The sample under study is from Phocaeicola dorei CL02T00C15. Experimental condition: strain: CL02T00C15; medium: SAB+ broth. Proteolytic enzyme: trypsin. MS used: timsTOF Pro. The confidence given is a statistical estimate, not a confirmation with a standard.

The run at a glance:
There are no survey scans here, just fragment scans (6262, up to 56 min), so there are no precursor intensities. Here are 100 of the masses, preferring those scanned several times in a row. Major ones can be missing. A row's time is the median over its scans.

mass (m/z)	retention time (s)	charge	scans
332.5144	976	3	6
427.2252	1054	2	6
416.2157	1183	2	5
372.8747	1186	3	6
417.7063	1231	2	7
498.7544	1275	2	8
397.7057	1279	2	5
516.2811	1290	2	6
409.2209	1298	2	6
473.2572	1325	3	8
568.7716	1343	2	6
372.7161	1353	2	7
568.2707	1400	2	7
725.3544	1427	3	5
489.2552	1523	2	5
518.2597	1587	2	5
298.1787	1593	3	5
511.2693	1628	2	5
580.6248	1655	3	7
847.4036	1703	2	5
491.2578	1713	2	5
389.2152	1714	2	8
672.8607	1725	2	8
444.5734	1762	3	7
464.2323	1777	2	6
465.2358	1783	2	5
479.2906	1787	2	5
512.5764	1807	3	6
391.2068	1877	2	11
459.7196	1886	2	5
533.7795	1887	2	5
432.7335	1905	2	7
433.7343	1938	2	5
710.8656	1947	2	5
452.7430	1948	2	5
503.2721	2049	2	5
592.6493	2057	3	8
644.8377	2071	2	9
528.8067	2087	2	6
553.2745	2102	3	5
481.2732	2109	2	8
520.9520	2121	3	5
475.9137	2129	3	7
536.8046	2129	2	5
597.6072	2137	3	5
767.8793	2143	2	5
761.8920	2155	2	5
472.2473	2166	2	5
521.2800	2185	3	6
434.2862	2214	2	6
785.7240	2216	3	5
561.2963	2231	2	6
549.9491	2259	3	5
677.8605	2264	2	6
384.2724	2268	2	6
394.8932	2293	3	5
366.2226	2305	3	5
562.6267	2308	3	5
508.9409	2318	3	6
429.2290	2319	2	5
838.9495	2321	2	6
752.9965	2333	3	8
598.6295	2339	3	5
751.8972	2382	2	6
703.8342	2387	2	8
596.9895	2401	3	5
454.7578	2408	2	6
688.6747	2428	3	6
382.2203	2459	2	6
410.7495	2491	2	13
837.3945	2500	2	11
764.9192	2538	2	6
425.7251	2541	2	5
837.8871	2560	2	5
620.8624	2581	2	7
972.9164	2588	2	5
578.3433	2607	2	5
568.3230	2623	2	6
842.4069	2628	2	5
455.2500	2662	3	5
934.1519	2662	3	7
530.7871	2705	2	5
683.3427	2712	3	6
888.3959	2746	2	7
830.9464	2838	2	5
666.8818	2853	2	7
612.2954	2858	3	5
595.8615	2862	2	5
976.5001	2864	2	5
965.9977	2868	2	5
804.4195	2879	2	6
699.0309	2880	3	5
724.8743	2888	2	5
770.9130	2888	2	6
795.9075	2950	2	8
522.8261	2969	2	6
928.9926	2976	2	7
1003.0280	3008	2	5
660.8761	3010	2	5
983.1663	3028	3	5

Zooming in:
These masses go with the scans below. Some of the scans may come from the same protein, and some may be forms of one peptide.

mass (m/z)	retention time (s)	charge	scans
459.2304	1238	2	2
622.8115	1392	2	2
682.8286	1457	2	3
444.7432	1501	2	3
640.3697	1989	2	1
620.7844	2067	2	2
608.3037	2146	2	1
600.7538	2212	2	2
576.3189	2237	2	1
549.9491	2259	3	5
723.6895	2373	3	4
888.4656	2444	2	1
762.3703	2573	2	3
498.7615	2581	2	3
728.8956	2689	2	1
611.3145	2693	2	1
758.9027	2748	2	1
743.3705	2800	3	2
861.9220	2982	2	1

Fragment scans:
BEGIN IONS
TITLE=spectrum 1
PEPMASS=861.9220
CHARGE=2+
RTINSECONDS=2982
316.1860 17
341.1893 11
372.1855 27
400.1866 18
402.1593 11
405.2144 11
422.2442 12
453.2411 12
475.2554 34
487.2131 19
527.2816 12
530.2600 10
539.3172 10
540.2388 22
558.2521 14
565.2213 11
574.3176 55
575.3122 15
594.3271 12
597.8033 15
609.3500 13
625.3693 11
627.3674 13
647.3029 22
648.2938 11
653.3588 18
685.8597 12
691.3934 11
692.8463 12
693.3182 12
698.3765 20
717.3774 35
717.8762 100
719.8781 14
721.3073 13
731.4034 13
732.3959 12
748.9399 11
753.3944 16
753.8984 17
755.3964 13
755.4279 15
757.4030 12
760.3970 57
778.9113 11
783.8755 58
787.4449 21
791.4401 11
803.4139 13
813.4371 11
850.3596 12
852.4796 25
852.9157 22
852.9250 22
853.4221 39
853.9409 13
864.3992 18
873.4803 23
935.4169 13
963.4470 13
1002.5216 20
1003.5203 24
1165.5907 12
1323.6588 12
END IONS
Identified fragments: 475.2554 -> y4 | 574.3176 -> y5 | 760.3970 -> y6 | 873.4803 -> y7 | 1002.5216 -> y8 | 1165.5907 -> y9 | 1323.6588 -> y11 | 783.8755 -> y14²⁺ | 400.1866 -> b5 | 487.2131 -> b6 | 558.2521 -> b7 | 721.3073 -> b8 | 850.3596 -> b9 | 963.4470 -> b10 | 540.2388 -> b7-H2O | 372.1855 -> a5 | 530.2600 -> a7 | 693.3182 -> a8 | 852.9157 -> p-H2O²⁺ | 853.4221 -> p-NH3²⁺ | 1003.5203 -> y8 13C
Top candidate: GVN(deam)GASAYELWVNDVK
Match probability: 0.95

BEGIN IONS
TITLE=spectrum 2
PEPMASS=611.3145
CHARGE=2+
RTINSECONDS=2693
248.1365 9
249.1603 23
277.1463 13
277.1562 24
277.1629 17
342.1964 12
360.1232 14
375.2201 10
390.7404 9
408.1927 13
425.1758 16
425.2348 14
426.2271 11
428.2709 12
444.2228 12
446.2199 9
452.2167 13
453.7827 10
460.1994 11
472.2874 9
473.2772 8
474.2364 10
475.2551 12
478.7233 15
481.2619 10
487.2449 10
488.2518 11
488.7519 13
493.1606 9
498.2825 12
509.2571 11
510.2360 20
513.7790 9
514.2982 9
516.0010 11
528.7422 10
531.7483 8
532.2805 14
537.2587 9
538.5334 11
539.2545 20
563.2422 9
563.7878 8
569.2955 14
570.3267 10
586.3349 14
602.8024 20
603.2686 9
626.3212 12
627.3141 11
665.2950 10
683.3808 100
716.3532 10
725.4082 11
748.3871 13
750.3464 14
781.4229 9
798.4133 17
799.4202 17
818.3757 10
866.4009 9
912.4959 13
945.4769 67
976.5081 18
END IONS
Identified fragments: 472.2874 -> y4 | 586.3349 -> y5 | 683.3808 -> y6 | 342.1964 -> y6²⁺ | 798.4133 -> y7 | 945.4769 -> y8 | 277.1562 -> b2 | 539.2545 -> b4 | 750.3464 -> b6 | 569.2955 -> y5-NH3 | 249.1603 -> a2 | 602.8024 -> p-NH3²⁺ | 799.4202 -> y7 13C
Top candidate: YLFDPNSPLR
Match probability: 0.99

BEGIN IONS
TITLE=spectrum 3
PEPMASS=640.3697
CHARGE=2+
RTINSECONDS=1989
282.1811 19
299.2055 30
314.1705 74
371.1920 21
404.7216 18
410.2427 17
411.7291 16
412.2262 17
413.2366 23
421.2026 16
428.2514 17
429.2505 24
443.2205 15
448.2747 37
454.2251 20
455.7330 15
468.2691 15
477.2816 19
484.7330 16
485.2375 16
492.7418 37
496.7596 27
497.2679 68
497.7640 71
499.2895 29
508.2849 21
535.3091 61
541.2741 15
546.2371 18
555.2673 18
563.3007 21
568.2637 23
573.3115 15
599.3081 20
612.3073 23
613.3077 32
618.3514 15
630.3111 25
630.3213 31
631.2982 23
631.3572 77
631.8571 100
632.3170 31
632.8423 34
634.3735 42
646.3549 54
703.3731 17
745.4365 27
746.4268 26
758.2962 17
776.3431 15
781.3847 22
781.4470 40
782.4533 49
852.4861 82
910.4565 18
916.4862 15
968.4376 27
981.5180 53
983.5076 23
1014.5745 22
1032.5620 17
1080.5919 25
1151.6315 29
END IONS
Identified fragments: 448.2747 -> y4 | 535.3091 -> y5 | 634.3735 -> y6 | 781.4470 -> y7 | 852.4861 -> y8 | 981.5180 -> y9 | 1080.5919 -> y10 | 1151.6315 -> y11 | 299.2055 -> b3 | 428.2514 -> b4 | 499.2895 -> b5 | 646.3549 -> b6 | 745.4365 -> b7 | 1032.5620 -> b10 | 282.1811 -> b3-NH3 | 410.2427 -> b4-H2O | 916.4862 -> b9-NH3 | 1014.5745 -> b10-H2O | 508.2849 -> b10-NH3²⁺ | 631.3572 -> p-H2O²⁺ | 631.8571 -> p-NH3²⁺ | 371.1920 -> internal-AVEA
Top candidate: KAVEAFVSTVTK
Match probability: 0.99

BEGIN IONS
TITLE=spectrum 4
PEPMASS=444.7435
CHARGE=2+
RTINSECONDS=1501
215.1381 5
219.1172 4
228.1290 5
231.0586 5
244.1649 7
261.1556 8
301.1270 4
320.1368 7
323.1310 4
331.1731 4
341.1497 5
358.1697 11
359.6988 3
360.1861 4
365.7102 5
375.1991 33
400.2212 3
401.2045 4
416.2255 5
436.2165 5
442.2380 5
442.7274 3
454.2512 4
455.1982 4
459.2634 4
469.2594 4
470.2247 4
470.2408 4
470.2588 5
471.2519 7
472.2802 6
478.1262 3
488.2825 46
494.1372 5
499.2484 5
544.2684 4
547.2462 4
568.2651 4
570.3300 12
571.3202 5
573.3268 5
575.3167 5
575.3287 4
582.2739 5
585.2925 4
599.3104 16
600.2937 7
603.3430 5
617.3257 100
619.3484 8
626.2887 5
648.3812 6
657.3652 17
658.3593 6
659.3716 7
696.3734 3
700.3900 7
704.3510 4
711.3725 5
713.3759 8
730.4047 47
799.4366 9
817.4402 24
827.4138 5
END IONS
Identified fragments: 261.1556 -> y2 | 375.1991 -> y3 | 488.2825 -> y4 | 617.3257 -> y5 | 730.4047 -> y6 | 365.7102 -> y6²⁺ | 817.4402 -> y7 | 401.2045 -> b4 | 358.1697 -> y3-NH3 | 471.2519 -> y4-NH3 | 599.3104 -> y5-H2O | 600.2937 -> y5-NH3 | 713.3759 -> y6-NH3 | 799.4366 -> y7-H2O | 400.2212 -> y7-H2O²⁺ | 244.1649 -> a3 | 470.2588 -> internal-LELN
Top candidate: ASLELNNK
Match probability: 0.99

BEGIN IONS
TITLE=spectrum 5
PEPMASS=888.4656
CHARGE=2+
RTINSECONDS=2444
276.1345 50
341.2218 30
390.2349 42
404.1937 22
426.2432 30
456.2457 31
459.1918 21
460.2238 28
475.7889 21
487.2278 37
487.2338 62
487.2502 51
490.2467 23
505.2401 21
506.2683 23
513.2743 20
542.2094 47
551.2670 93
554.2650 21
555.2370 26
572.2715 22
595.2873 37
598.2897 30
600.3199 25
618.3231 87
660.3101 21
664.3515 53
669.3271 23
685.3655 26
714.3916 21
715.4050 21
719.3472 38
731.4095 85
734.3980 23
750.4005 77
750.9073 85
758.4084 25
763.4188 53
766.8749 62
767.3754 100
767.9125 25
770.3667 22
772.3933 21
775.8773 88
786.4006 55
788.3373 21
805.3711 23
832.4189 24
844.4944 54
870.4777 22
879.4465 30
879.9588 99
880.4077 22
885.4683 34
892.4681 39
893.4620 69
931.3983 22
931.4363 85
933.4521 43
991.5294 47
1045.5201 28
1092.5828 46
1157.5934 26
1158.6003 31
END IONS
Identified fragments: no ion series assigned
Top candidate: no confident match
Some peaks fit a peptide that may have been co-isolated: LINDGTATVEVLDTTSK (2+, m/z 888.97): 456.2457 -> b4 | 551.2670 -> y5 | 664.3515 -> y6 | 763.4188 -> y7 | 786.4006 -> b8 | 885.4683 -> b9 | 892.4681 -> y8 | 991.5294 -> y9 | 1092.5828 -> y10

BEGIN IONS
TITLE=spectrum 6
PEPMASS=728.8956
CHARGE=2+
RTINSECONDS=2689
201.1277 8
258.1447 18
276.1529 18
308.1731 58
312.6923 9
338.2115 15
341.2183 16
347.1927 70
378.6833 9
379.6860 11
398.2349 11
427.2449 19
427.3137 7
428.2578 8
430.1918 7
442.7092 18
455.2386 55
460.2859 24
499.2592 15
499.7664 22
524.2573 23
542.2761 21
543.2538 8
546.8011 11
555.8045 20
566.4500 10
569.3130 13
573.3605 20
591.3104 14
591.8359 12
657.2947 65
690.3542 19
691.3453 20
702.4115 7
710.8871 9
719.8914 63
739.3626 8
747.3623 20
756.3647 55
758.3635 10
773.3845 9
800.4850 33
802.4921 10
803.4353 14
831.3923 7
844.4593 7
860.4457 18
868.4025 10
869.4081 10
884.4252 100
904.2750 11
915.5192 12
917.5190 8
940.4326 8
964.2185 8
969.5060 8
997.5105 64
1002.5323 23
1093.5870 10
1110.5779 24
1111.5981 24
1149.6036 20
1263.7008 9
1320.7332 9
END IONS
Identified fragments: 276.1529 -> y2 | 347.1927 -> y3 | 573.3605 -> y5 | 800.4850 -> y7 | 915.5192 -> y8 | 1002.5323 -> y9 | 1149.6036 -> y10 | 308.1731 -> b3 | 455.2386 -> b4 | 542.2761 -> b5 | 657.2947 -> b6 | 756.3647 -> b7 | 378.6833 -> b7²⁺ | 884.4252 -> b8 | 442.7092 -> b8²⁺ | 997.5105 -> b9 | 499.2592 -> b9²⁺ | 1110.5779 -> b10 | 555.8045 -> b10²⁺ | 591.3104 -> b11²⁺ | 258.1447 -> y2-H2O | 524.2573 -> b5-H2O | 1093.5870 -> b10-NH3 | 546.8011 -> b10-H2O²⁺ | 427.2449 -> a4 | 969.5060 -> a9 | 719.8914 -> p-H2O²⁺ | 341.2183 -> internal-VQI | 430.1918 -> internal-SDVQ
Top candidate: HGLFSDVQILAEK
Match probability: 0.50
Also possible: HGLFSDVQIIAEK, 0.50

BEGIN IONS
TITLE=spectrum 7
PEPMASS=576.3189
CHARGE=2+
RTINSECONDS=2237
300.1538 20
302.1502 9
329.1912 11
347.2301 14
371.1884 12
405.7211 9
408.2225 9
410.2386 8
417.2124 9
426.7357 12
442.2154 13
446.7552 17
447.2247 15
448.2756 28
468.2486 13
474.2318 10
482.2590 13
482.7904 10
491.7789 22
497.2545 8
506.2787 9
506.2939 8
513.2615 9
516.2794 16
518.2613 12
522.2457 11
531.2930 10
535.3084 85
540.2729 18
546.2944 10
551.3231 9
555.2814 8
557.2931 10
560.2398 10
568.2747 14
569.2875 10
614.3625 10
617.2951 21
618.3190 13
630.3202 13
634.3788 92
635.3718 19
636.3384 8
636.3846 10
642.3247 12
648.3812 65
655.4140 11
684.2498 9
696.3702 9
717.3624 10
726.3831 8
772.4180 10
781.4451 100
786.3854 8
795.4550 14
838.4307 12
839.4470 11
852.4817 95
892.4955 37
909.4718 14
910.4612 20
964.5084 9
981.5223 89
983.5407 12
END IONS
Relative to scan 3, this peptide measures about 128.10 Da lighter. Recurring here: scan 3's y4, y5, y6, y7, y8 and y9. Shifted by that mass: scan 3's b4 to 300.1538 (b3 here), b5 to 371.1884 (b4 here), b6 to 518.2613 (b5 here).
Identified fragments: 347.2301 -> y3 | 448.2756 -> y4 | 535.3084 -> y5 | 634.3788 -> y6 | 781.4451 -> y7 | 852.4817 -> y8 | 981.5223 -> y9 | 300.1538 -> b3 | 371.1884 -> b4 | 518.2613 -> b5 | 964.5084 -> y9-NH3 | 482.2590 -> y9-H2O²⁺ | 447.2247 -> internal-VEAF
Top candidate: AVEAFVSTVTK
Match probability: 0.99

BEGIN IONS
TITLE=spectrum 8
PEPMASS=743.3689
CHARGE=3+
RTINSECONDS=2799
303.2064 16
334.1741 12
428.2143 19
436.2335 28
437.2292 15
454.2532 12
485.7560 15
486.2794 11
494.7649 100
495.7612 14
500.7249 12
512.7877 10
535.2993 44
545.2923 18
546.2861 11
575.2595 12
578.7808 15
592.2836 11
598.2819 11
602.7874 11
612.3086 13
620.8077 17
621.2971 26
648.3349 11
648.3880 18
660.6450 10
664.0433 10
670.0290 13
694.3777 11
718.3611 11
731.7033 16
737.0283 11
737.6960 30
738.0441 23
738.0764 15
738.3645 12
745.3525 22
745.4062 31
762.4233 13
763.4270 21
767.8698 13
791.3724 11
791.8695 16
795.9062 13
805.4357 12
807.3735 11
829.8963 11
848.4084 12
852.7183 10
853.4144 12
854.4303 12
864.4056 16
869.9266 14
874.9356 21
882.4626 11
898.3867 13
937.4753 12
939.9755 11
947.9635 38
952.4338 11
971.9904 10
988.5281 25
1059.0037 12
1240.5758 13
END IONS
Identified fragments: 436.2335 -> y3 | 535.2993 -> y4 | 648.3880 -> y5 | 762.4233 -> y6 | 988.5281 -> y8 | 494.7649 -> y8²⁺ | 545.2923 -> y9²⁺ | 767.8698 -> y13²⁺ | 947.9635 -> y16²⁺ | 334.1741 -> b3 | 937.4753 -> b8 | 1240.5758 -> b11 | 620.8077 -> b11²⁺ | 745.4062 -> y6-NH3 | 437.2292 -> y7-H2O²⁺ | 485.7560 -> y8-H2O²⁺ | 791.3724 -> b7-H2O | 737.6960 -> p-NH3³⁺
Top candidate: IGYFNVDKDSTPENLVFNR
Match probability: 0.99

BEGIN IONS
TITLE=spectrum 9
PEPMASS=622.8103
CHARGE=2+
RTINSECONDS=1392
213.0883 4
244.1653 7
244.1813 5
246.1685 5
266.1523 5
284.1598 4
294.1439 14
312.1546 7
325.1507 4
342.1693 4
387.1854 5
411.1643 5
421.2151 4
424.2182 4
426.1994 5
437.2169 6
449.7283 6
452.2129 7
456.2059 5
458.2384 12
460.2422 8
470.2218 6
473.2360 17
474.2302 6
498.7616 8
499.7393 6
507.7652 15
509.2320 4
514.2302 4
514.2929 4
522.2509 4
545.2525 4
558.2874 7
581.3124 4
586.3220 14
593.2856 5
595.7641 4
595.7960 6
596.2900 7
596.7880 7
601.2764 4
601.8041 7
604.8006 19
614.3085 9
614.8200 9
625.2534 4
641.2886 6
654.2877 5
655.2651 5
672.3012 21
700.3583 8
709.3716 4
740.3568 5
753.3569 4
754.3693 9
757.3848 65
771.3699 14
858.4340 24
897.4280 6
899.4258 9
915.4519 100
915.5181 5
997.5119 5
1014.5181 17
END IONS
Identified fragments: 244.1653 -> y2 | 473.2360 -> y4 | 586.3220 -> y5 | 700.3583 -> y6 | 757.3848 -> y7 | 858.4340 -> y8 | 915.4519 -> y9 | 458.2384 -> y9²⁺ | 1014.5181 -> y10 | 507.7652 -> y10²⁺ | 558.2874 -> y11²⁺ | 387.1854 -> b4 | 545.2525 -> b6 | 342.1693 -> y3-NH3 | 456.2059 -> y4-NH3 | 740.3568 -> y7-NH3 | 897.4280 -> y9-H2O | 498.7616 -> y10-H2O²⁺ | 213.0883 -> b2-H2O | 312.1546 -> b3-H2O | 470.2218 -> b5-H2O | 641.2886 -> b7-H2O | 754.3693 -> b8-H2O
Top candidate: ETVGTGNINDPK
Match probability: 0.99

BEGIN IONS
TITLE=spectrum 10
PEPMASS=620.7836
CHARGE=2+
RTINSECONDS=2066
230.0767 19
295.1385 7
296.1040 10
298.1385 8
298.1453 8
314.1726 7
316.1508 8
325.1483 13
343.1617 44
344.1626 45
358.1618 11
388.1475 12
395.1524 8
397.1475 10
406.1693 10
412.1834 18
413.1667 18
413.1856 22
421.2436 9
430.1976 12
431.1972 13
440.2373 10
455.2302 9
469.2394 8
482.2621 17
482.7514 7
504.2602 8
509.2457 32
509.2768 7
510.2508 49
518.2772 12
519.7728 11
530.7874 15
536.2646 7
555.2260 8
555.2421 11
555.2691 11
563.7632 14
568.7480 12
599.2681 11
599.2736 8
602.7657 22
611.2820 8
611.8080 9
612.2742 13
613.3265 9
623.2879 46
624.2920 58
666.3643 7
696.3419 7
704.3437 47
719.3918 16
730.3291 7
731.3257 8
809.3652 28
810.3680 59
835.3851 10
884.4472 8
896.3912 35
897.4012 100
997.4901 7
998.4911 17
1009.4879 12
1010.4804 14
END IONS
Identified fragments: no ion series assigned
Top candidate: no reliable match

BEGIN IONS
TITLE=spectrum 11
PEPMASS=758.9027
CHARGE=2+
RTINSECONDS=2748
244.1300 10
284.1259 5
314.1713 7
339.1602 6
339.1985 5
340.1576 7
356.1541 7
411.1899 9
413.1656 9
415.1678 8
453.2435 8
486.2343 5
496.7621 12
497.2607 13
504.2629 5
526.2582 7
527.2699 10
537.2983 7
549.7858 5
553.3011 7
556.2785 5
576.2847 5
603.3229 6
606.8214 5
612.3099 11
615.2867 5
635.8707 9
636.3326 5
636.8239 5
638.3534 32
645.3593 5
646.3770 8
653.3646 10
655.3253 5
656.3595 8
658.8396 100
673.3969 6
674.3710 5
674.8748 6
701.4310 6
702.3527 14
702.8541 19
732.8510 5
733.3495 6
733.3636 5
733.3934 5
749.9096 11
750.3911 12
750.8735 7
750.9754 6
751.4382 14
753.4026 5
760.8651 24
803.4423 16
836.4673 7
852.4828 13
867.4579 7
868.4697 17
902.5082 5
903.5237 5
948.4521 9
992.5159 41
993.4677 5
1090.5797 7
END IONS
Identified fragments: 803.4423 -> y7 | 902.5082 -> y8 | 1090.5797 -> y10 | 658.8396 -> y12²⁺ | 702.3527 -> y13²⁺ | 615.2867 -> b6 | 750.3911 -> p-NH3²⁺ | 284.1259 -> internal-PEG | 702.8541 -> y13²⁺ 13C
Top candidate: ISPEGMVNVQLMAK
Match probability: 0.90

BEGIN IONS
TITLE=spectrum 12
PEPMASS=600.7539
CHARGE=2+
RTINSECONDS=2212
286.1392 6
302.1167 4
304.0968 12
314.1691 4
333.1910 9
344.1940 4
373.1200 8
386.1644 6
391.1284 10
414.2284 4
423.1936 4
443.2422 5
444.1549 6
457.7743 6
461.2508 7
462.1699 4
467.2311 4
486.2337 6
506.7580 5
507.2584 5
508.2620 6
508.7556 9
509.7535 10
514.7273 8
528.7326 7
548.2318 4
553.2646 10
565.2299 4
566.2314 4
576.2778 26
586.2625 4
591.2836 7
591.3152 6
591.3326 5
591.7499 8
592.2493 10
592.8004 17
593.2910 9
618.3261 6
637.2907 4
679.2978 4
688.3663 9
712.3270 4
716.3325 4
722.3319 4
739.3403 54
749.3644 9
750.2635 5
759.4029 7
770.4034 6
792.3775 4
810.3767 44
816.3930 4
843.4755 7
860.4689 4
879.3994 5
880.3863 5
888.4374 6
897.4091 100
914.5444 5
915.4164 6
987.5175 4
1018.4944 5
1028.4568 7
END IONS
Identified fragments: 333.1910 -> y2 | 461.2508 -> y3 | 576.2778 -> y4 | 739.3403 -> y5 | 810.3767 -> y6 | 897.4091 -> y7 | 1028.4568 -> y8 | 514.7273 -> y8²⁺ | 304.0968 -> b3 | 391.1284 -> b4 | 462.1699 -> b5 | 443.2422 -> y3-H2O | 792.3775 -> y6-H2O | 879.3994 -> y7-H2O | 880.3863 -> y7-NH3 | 373.1200 -> b4-H2O | 444.1549 -> b5-H2O | 591.7499 -> p-H2O²⁺ | 592.2493 -> p-H2O²⁺ 13C
Top candidate: DGMSAYDQWK
Match probability: 0.99

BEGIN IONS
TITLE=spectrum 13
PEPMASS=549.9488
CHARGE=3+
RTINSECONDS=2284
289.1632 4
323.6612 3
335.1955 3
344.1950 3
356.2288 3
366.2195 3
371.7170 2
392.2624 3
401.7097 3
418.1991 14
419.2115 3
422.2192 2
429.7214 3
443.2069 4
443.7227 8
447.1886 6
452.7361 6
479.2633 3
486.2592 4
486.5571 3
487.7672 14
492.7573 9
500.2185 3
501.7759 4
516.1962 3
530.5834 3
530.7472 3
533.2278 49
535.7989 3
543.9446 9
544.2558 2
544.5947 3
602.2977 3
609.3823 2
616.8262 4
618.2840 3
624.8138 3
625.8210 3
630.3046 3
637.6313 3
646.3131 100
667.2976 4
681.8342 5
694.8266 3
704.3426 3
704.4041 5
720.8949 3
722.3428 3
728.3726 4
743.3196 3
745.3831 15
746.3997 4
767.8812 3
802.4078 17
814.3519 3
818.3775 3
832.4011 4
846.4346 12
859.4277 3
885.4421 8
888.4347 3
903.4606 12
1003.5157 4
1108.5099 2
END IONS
Identified fragments: 646.3131 -> y5 | 323.6612 -> y5²⁺ | 745.3831 -> y6 | 903.4606 -> b8 | 885.4421 -> b8-H2O | 543.9446 -> p-H2O³⁺
Top candidate: SLNFIEQAVENDLR
Match probability: 0.60

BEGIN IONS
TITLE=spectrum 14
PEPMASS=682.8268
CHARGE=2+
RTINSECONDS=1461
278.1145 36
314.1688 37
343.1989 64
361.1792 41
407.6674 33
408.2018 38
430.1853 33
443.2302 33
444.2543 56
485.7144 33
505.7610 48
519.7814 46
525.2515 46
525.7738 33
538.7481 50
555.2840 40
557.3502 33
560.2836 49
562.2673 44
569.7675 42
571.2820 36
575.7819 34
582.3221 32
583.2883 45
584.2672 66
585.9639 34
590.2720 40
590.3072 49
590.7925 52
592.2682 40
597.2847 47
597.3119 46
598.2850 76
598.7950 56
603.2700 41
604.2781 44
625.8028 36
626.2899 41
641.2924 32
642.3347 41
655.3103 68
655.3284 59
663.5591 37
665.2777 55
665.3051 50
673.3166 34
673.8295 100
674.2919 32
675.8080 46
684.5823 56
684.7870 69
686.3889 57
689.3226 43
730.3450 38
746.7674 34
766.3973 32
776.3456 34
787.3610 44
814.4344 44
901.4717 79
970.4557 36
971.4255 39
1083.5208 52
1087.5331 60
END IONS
Identified fragments: 444.2543 -> y4 | 557.3502 -> y5 | 686.3889 -> y6 | 814.4344 -> y7 | 901.4717 -> y8 | 1087.5331 -> y10 | 278.1145 -> b2 | 673.8295 -> p-H2O²⁺
Top candidate: YNGESQEITPAR
Match probability: 0.99

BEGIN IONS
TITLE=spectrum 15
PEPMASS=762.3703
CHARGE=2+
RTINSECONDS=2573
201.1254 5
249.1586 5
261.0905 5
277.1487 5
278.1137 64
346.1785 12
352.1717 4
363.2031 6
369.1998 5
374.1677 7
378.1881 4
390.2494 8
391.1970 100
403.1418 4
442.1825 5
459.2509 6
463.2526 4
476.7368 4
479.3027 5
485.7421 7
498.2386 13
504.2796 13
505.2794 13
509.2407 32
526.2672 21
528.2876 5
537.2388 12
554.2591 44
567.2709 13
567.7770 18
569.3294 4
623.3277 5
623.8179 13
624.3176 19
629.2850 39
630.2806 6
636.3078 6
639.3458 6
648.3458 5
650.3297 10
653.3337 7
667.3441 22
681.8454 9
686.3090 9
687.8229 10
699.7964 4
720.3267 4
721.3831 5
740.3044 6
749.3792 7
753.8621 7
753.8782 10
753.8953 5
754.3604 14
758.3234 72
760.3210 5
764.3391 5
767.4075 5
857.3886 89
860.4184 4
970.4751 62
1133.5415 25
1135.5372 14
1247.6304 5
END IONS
Identified fragments: 369.1998 -> y3 | 498.2386 -> y4 | 629.2850 -> y5 | 758.3234 -> y6 | 857.3886 -> y7 | 970.4751 -> y8 | 485.7421 -> y8²⁺ | 1133.5415 -> y9 | 567.2709 -> y9²⁺ | 623.8179 -> y10²⁺ | 278.1137 -> b2 | 391.1970 -> b3 | 554.2591 -> b4 | 667.3441 -> b5 | 352.1717 -> y3-NH3 | 740.3044 -> y6-H2O | 476.7368 -> y8-H2O²⁺ | 261.0905 -> b2-NH3 | 374.1677 -> b3-NH3 | 537.2388 -> b4-NH3 | 749.3792 -> b6-NH3 | 363.2031 -> a3 | 526.2672 -> a4 | 639.3458 -> a5 | 753.8621 -> p-NH3²⁺ | 504.2796 -> internal-NLYI | 567.7770 -> y9²⁺ 13C | 624.3176 -> y10²⁺ 13C
Top candidate: YNLYIVEMEGHR
Match probability: 0.99

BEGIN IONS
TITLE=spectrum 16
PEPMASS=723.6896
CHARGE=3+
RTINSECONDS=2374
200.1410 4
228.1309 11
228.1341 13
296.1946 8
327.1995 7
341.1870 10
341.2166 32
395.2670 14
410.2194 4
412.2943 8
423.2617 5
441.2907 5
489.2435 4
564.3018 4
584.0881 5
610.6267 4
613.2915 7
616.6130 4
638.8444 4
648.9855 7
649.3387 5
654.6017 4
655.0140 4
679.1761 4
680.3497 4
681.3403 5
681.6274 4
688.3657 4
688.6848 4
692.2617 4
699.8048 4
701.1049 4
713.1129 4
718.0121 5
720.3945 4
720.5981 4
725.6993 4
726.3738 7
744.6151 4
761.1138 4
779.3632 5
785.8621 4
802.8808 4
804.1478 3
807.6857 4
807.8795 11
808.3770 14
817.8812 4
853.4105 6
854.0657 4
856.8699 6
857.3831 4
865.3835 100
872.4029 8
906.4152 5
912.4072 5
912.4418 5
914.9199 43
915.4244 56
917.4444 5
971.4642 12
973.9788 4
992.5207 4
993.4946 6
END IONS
Identified fragments: no ion series assigned
Top candidate: none found

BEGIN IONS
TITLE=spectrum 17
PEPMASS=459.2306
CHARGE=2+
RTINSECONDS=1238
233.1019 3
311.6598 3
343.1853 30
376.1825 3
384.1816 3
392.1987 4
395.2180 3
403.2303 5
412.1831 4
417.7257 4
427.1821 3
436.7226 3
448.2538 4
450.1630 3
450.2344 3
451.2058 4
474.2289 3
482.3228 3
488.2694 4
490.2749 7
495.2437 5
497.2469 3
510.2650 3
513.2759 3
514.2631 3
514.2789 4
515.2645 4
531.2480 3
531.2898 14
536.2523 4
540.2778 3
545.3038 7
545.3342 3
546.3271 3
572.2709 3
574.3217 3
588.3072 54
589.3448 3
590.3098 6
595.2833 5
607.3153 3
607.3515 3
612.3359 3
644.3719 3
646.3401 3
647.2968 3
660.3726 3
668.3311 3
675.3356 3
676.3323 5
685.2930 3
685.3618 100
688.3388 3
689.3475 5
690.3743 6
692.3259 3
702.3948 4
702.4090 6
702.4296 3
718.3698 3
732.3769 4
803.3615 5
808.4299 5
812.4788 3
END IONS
Identified fragments: 403.2303 -> y3 | 531.2898 -> y4 | 588.3072 -> y5 | 685.3618 -> y6 | 343.1853 -> y6²⁺ | 513.2759 -> y4-H2O | 514.2631 -> y4-NH3 | 668.3311 -> y6-NH3 | 412.1831 -> internal-PGQE
Top candidate: MTPGQEVR
Match probability: 0.99

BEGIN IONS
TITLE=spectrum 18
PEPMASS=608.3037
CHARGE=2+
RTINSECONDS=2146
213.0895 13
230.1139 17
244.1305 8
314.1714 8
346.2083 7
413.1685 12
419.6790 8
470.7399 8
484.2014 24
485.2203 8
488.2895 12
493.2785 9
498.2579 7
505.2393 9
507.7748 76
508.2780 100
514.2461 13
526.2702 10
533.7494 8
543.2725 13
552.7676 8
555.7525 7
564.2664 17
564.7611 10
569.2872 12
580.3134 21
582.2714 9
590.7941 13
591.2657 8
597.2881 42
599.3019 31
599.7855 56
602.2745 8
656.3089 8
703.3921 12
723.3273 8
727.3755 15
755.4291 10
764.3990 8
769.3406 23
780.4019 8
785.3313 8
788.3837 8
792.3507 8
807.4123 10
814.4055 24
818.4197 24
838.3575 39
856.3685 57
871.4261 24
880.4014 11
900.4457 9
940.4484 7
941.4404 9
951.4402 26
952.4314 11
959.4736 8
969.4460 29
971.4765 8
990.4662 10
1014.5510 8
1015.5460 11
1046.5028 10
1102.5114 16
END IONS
Identified fragments: 346.2083 -> y3 | 493.2785 -> y4 | 580.3134 -> y5 | 727.3755 -> y6 | 814.4055 -> y7 | 871.4261 -> y8 | 1102.5114 -> y11 | 723.3273 -> b8 | 941.4404 -> b10 | 940.4484 -> y9-H2O | 514.2461 -> y10-H2O²⁺ | 599.3019 -> p-H2O²⁺ | 599.7855 -> p-NH3²⁺
Top candidate: LGSSGSFSFAQK
Match probability: 0.99

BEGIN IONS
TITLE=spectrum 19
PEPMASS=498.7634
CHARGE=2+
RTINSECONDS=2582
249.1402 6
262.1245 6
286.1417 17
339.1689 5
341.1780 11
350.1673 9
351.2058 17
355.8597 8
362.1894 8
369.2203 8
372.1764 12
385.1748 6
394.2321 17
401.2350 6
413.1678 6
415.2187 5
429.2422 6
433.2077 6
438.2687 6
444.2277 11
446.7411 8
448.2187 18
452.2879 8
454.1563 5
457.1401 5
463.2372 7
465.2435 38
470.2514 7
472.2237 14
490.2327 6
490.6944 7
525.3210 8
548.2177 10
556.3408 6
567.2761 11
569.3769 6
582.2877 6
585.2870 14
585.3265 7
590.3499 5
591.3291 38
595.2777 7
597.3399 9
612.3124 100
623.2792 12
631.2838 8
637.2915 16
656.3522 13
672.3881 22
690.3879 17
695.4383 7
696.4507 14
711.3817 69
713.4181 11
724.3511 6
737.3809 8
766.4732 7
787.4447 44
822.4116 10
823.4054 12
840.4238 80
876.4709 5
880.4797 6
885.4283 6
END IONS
Identified fragments: 351.2058 -> y3 | 465.2435 -> y4 | 612.3124 -> y5 | 711.3817 -> y6 | 840.4238 -> y7 | 470.2514 -> y8²⁺ | 286.1417 -> b3 | 448.2187 -> y4-NH3 | 595.2777 -> y5-NH3 | 822.4116 -> y7-H2O | 823.4054 -> y7-NH3 | 490.2327 -> internal-EVFN
Top candidate: GVEVFNFGK
Match probability: 0.99

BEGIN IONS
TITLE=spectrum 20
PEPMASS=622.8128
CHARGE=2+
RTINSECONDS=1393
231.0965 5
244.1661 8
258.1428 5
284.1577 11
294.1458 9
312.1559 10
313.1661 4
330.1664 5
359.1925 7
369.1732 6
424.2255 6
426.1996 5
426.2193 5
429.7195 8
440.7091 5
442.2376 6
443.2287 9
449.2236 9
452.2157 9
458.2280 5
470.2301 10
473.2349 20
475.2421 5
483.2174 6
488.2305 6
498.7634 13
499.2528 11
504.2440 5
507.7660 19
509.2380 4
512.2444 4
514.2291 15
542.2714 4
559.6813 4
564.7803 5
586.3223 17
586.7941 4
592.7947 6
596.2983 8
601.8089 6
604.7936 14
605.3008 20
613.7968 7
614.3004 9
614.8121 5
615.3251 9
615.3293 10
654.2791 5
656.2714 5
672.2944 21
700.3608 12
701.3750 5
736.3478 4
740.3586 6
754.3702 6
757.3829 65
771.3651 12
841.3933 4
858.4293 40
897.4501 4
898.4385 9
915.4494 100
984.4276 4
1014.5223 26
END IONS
Same precursor as scan 9 and at about the same time. Shared peaks include scan 9's y5, y6, y7, y8, y9, y9²⁺, y10 and y10²⁺.
Identified fragments: 244.1661 -> y2 | 359.1925 -> y3 | 473.2349 -> y4 | 586.3223 -> y5 | 700.3608 -> y6 | 757.3829 -> y7 | 858.4293 -> y8 | 429.7195 -> y8²⁺ | 915.4494 -> y9 | 458.2280 -> y9²⁺ | 1014.5223 -> y10 | 507.7660 -> y10²⁺ | 231.0965 -> b2 | 330.1664 -> b3 | 488.2305 -> b5 | 740.3586 -> y7-NH3 | 841.3933 -> y8-NH3 | 897.4501 -> y9-H2O | 898.4385 -> y9-NH3 | 449.2236 -> y9-H2O²⁺ | 498.7634 -> y10-H2O²⁺ | 499.2528 -> y10-NH3²⁺ | 312.1559 -> b3-H2O | 369.1732 -> b4-H2O | 470.2301 -> b5-H2O | 754.3702 -> b8-H2O | 984.4276 -> b10-NH3 | 613.7968 -> p-H2O²⁺ | 614.3004 -> p-NH3²⁺ | 258.1428 -> internal-TVG
Top candidate: ETVGTGNINDPK
Match probability: 0.99

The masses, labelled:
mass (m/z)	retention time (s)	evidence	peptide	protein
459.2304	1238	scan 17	MTPGQEVR	Glutamine--tRNA ligase (A0A5C6KRP1)
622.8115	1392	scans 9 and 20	ETVGTGNINDPK	Collagen-like protein (A0A5M5ZZU5)
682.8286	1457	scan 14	YNGESQEITPAR	ddl
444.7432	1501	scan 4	ASLELNNK	Type VI secretion system needle protein Hcp (A0A076IVQ2)
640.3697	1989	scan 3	KAVEAFVSTVTK	HU family DNA-binding protein (A0A5C6K218)
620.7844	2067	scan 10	unknown	-
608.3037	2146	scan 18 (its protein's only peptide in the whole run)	LGSSGSFSFAQK	DUF4369 domain-containing protein (A0A5C6KYW6) (rests on one peptide)
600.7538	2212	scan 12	DGMSAYDQWK	Collagen-like protein (A0A5M5ZZU5)
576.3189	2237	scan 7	AVEAFVSTVTK	HU family DNA-binding protein (A0A5C6K218)
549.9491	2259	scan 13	SLNFIEQAVENDLR (uncertain)	Glutamine--tRNA ligase (A0A5C6KRP1), if the peptide is right
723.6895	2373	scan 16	unknown	-
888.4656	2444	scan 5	unknown	-
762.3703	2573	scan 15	YNLYIVEMEGHR	ddl
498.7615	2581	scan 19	GVEVFNFGK	3'-5' exonuclease (A0A076J7G2)
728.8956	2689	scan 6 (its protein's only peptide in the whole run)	HGLFSDVQILAEK (I or L uncertain)	bamA (rests on one peptide)
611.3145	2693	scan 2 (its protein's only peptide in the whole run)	YLFDPNSPLR	DUF5106 domain-containing protein (A0AAX2QXZ7) (rests on one peptide)
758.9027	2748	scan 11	ISPEGMVNVQLMAK	OmpA family protein (A0A0K2HQ83)
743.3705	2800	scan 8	IGYFNVDKDSTPENLVFNR	a variant or close relative of Glutamine--tRNA ligase (A0A5C6KRP1)
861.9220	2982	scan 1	GVN(deam)GASAYELWVNDVK	Collagen-like protein (A0A5M5ZZU5)

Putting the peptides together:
- Scans 1, 9, 12 and 20: 3 peptides of Collagen-like protein (CE91St7_24380, A0A5M5ZZU5). These scans cover residues 81-90, 357-372 and 415-426 of its 932 residues.
- Scans 3 and 7: 2 peptides of HU family DNA-binding protein (FSA04_01800, A0A5C6K218). These scans cover residues 23-34 of its 90 residues.
- Scans 8 and 17: 2 peptides of Glutamine--tRNA ligase (FSA04_07415, A0A5C6KRP1) or of its close relatives. Scan 13 may belong here too.
- Scans 14 and 15: 2 peptides of D-alanine--D-alanine ligase (ddl, A0A858XS47). These scans cover residues 35-46 and 235-246 of its 324 residues.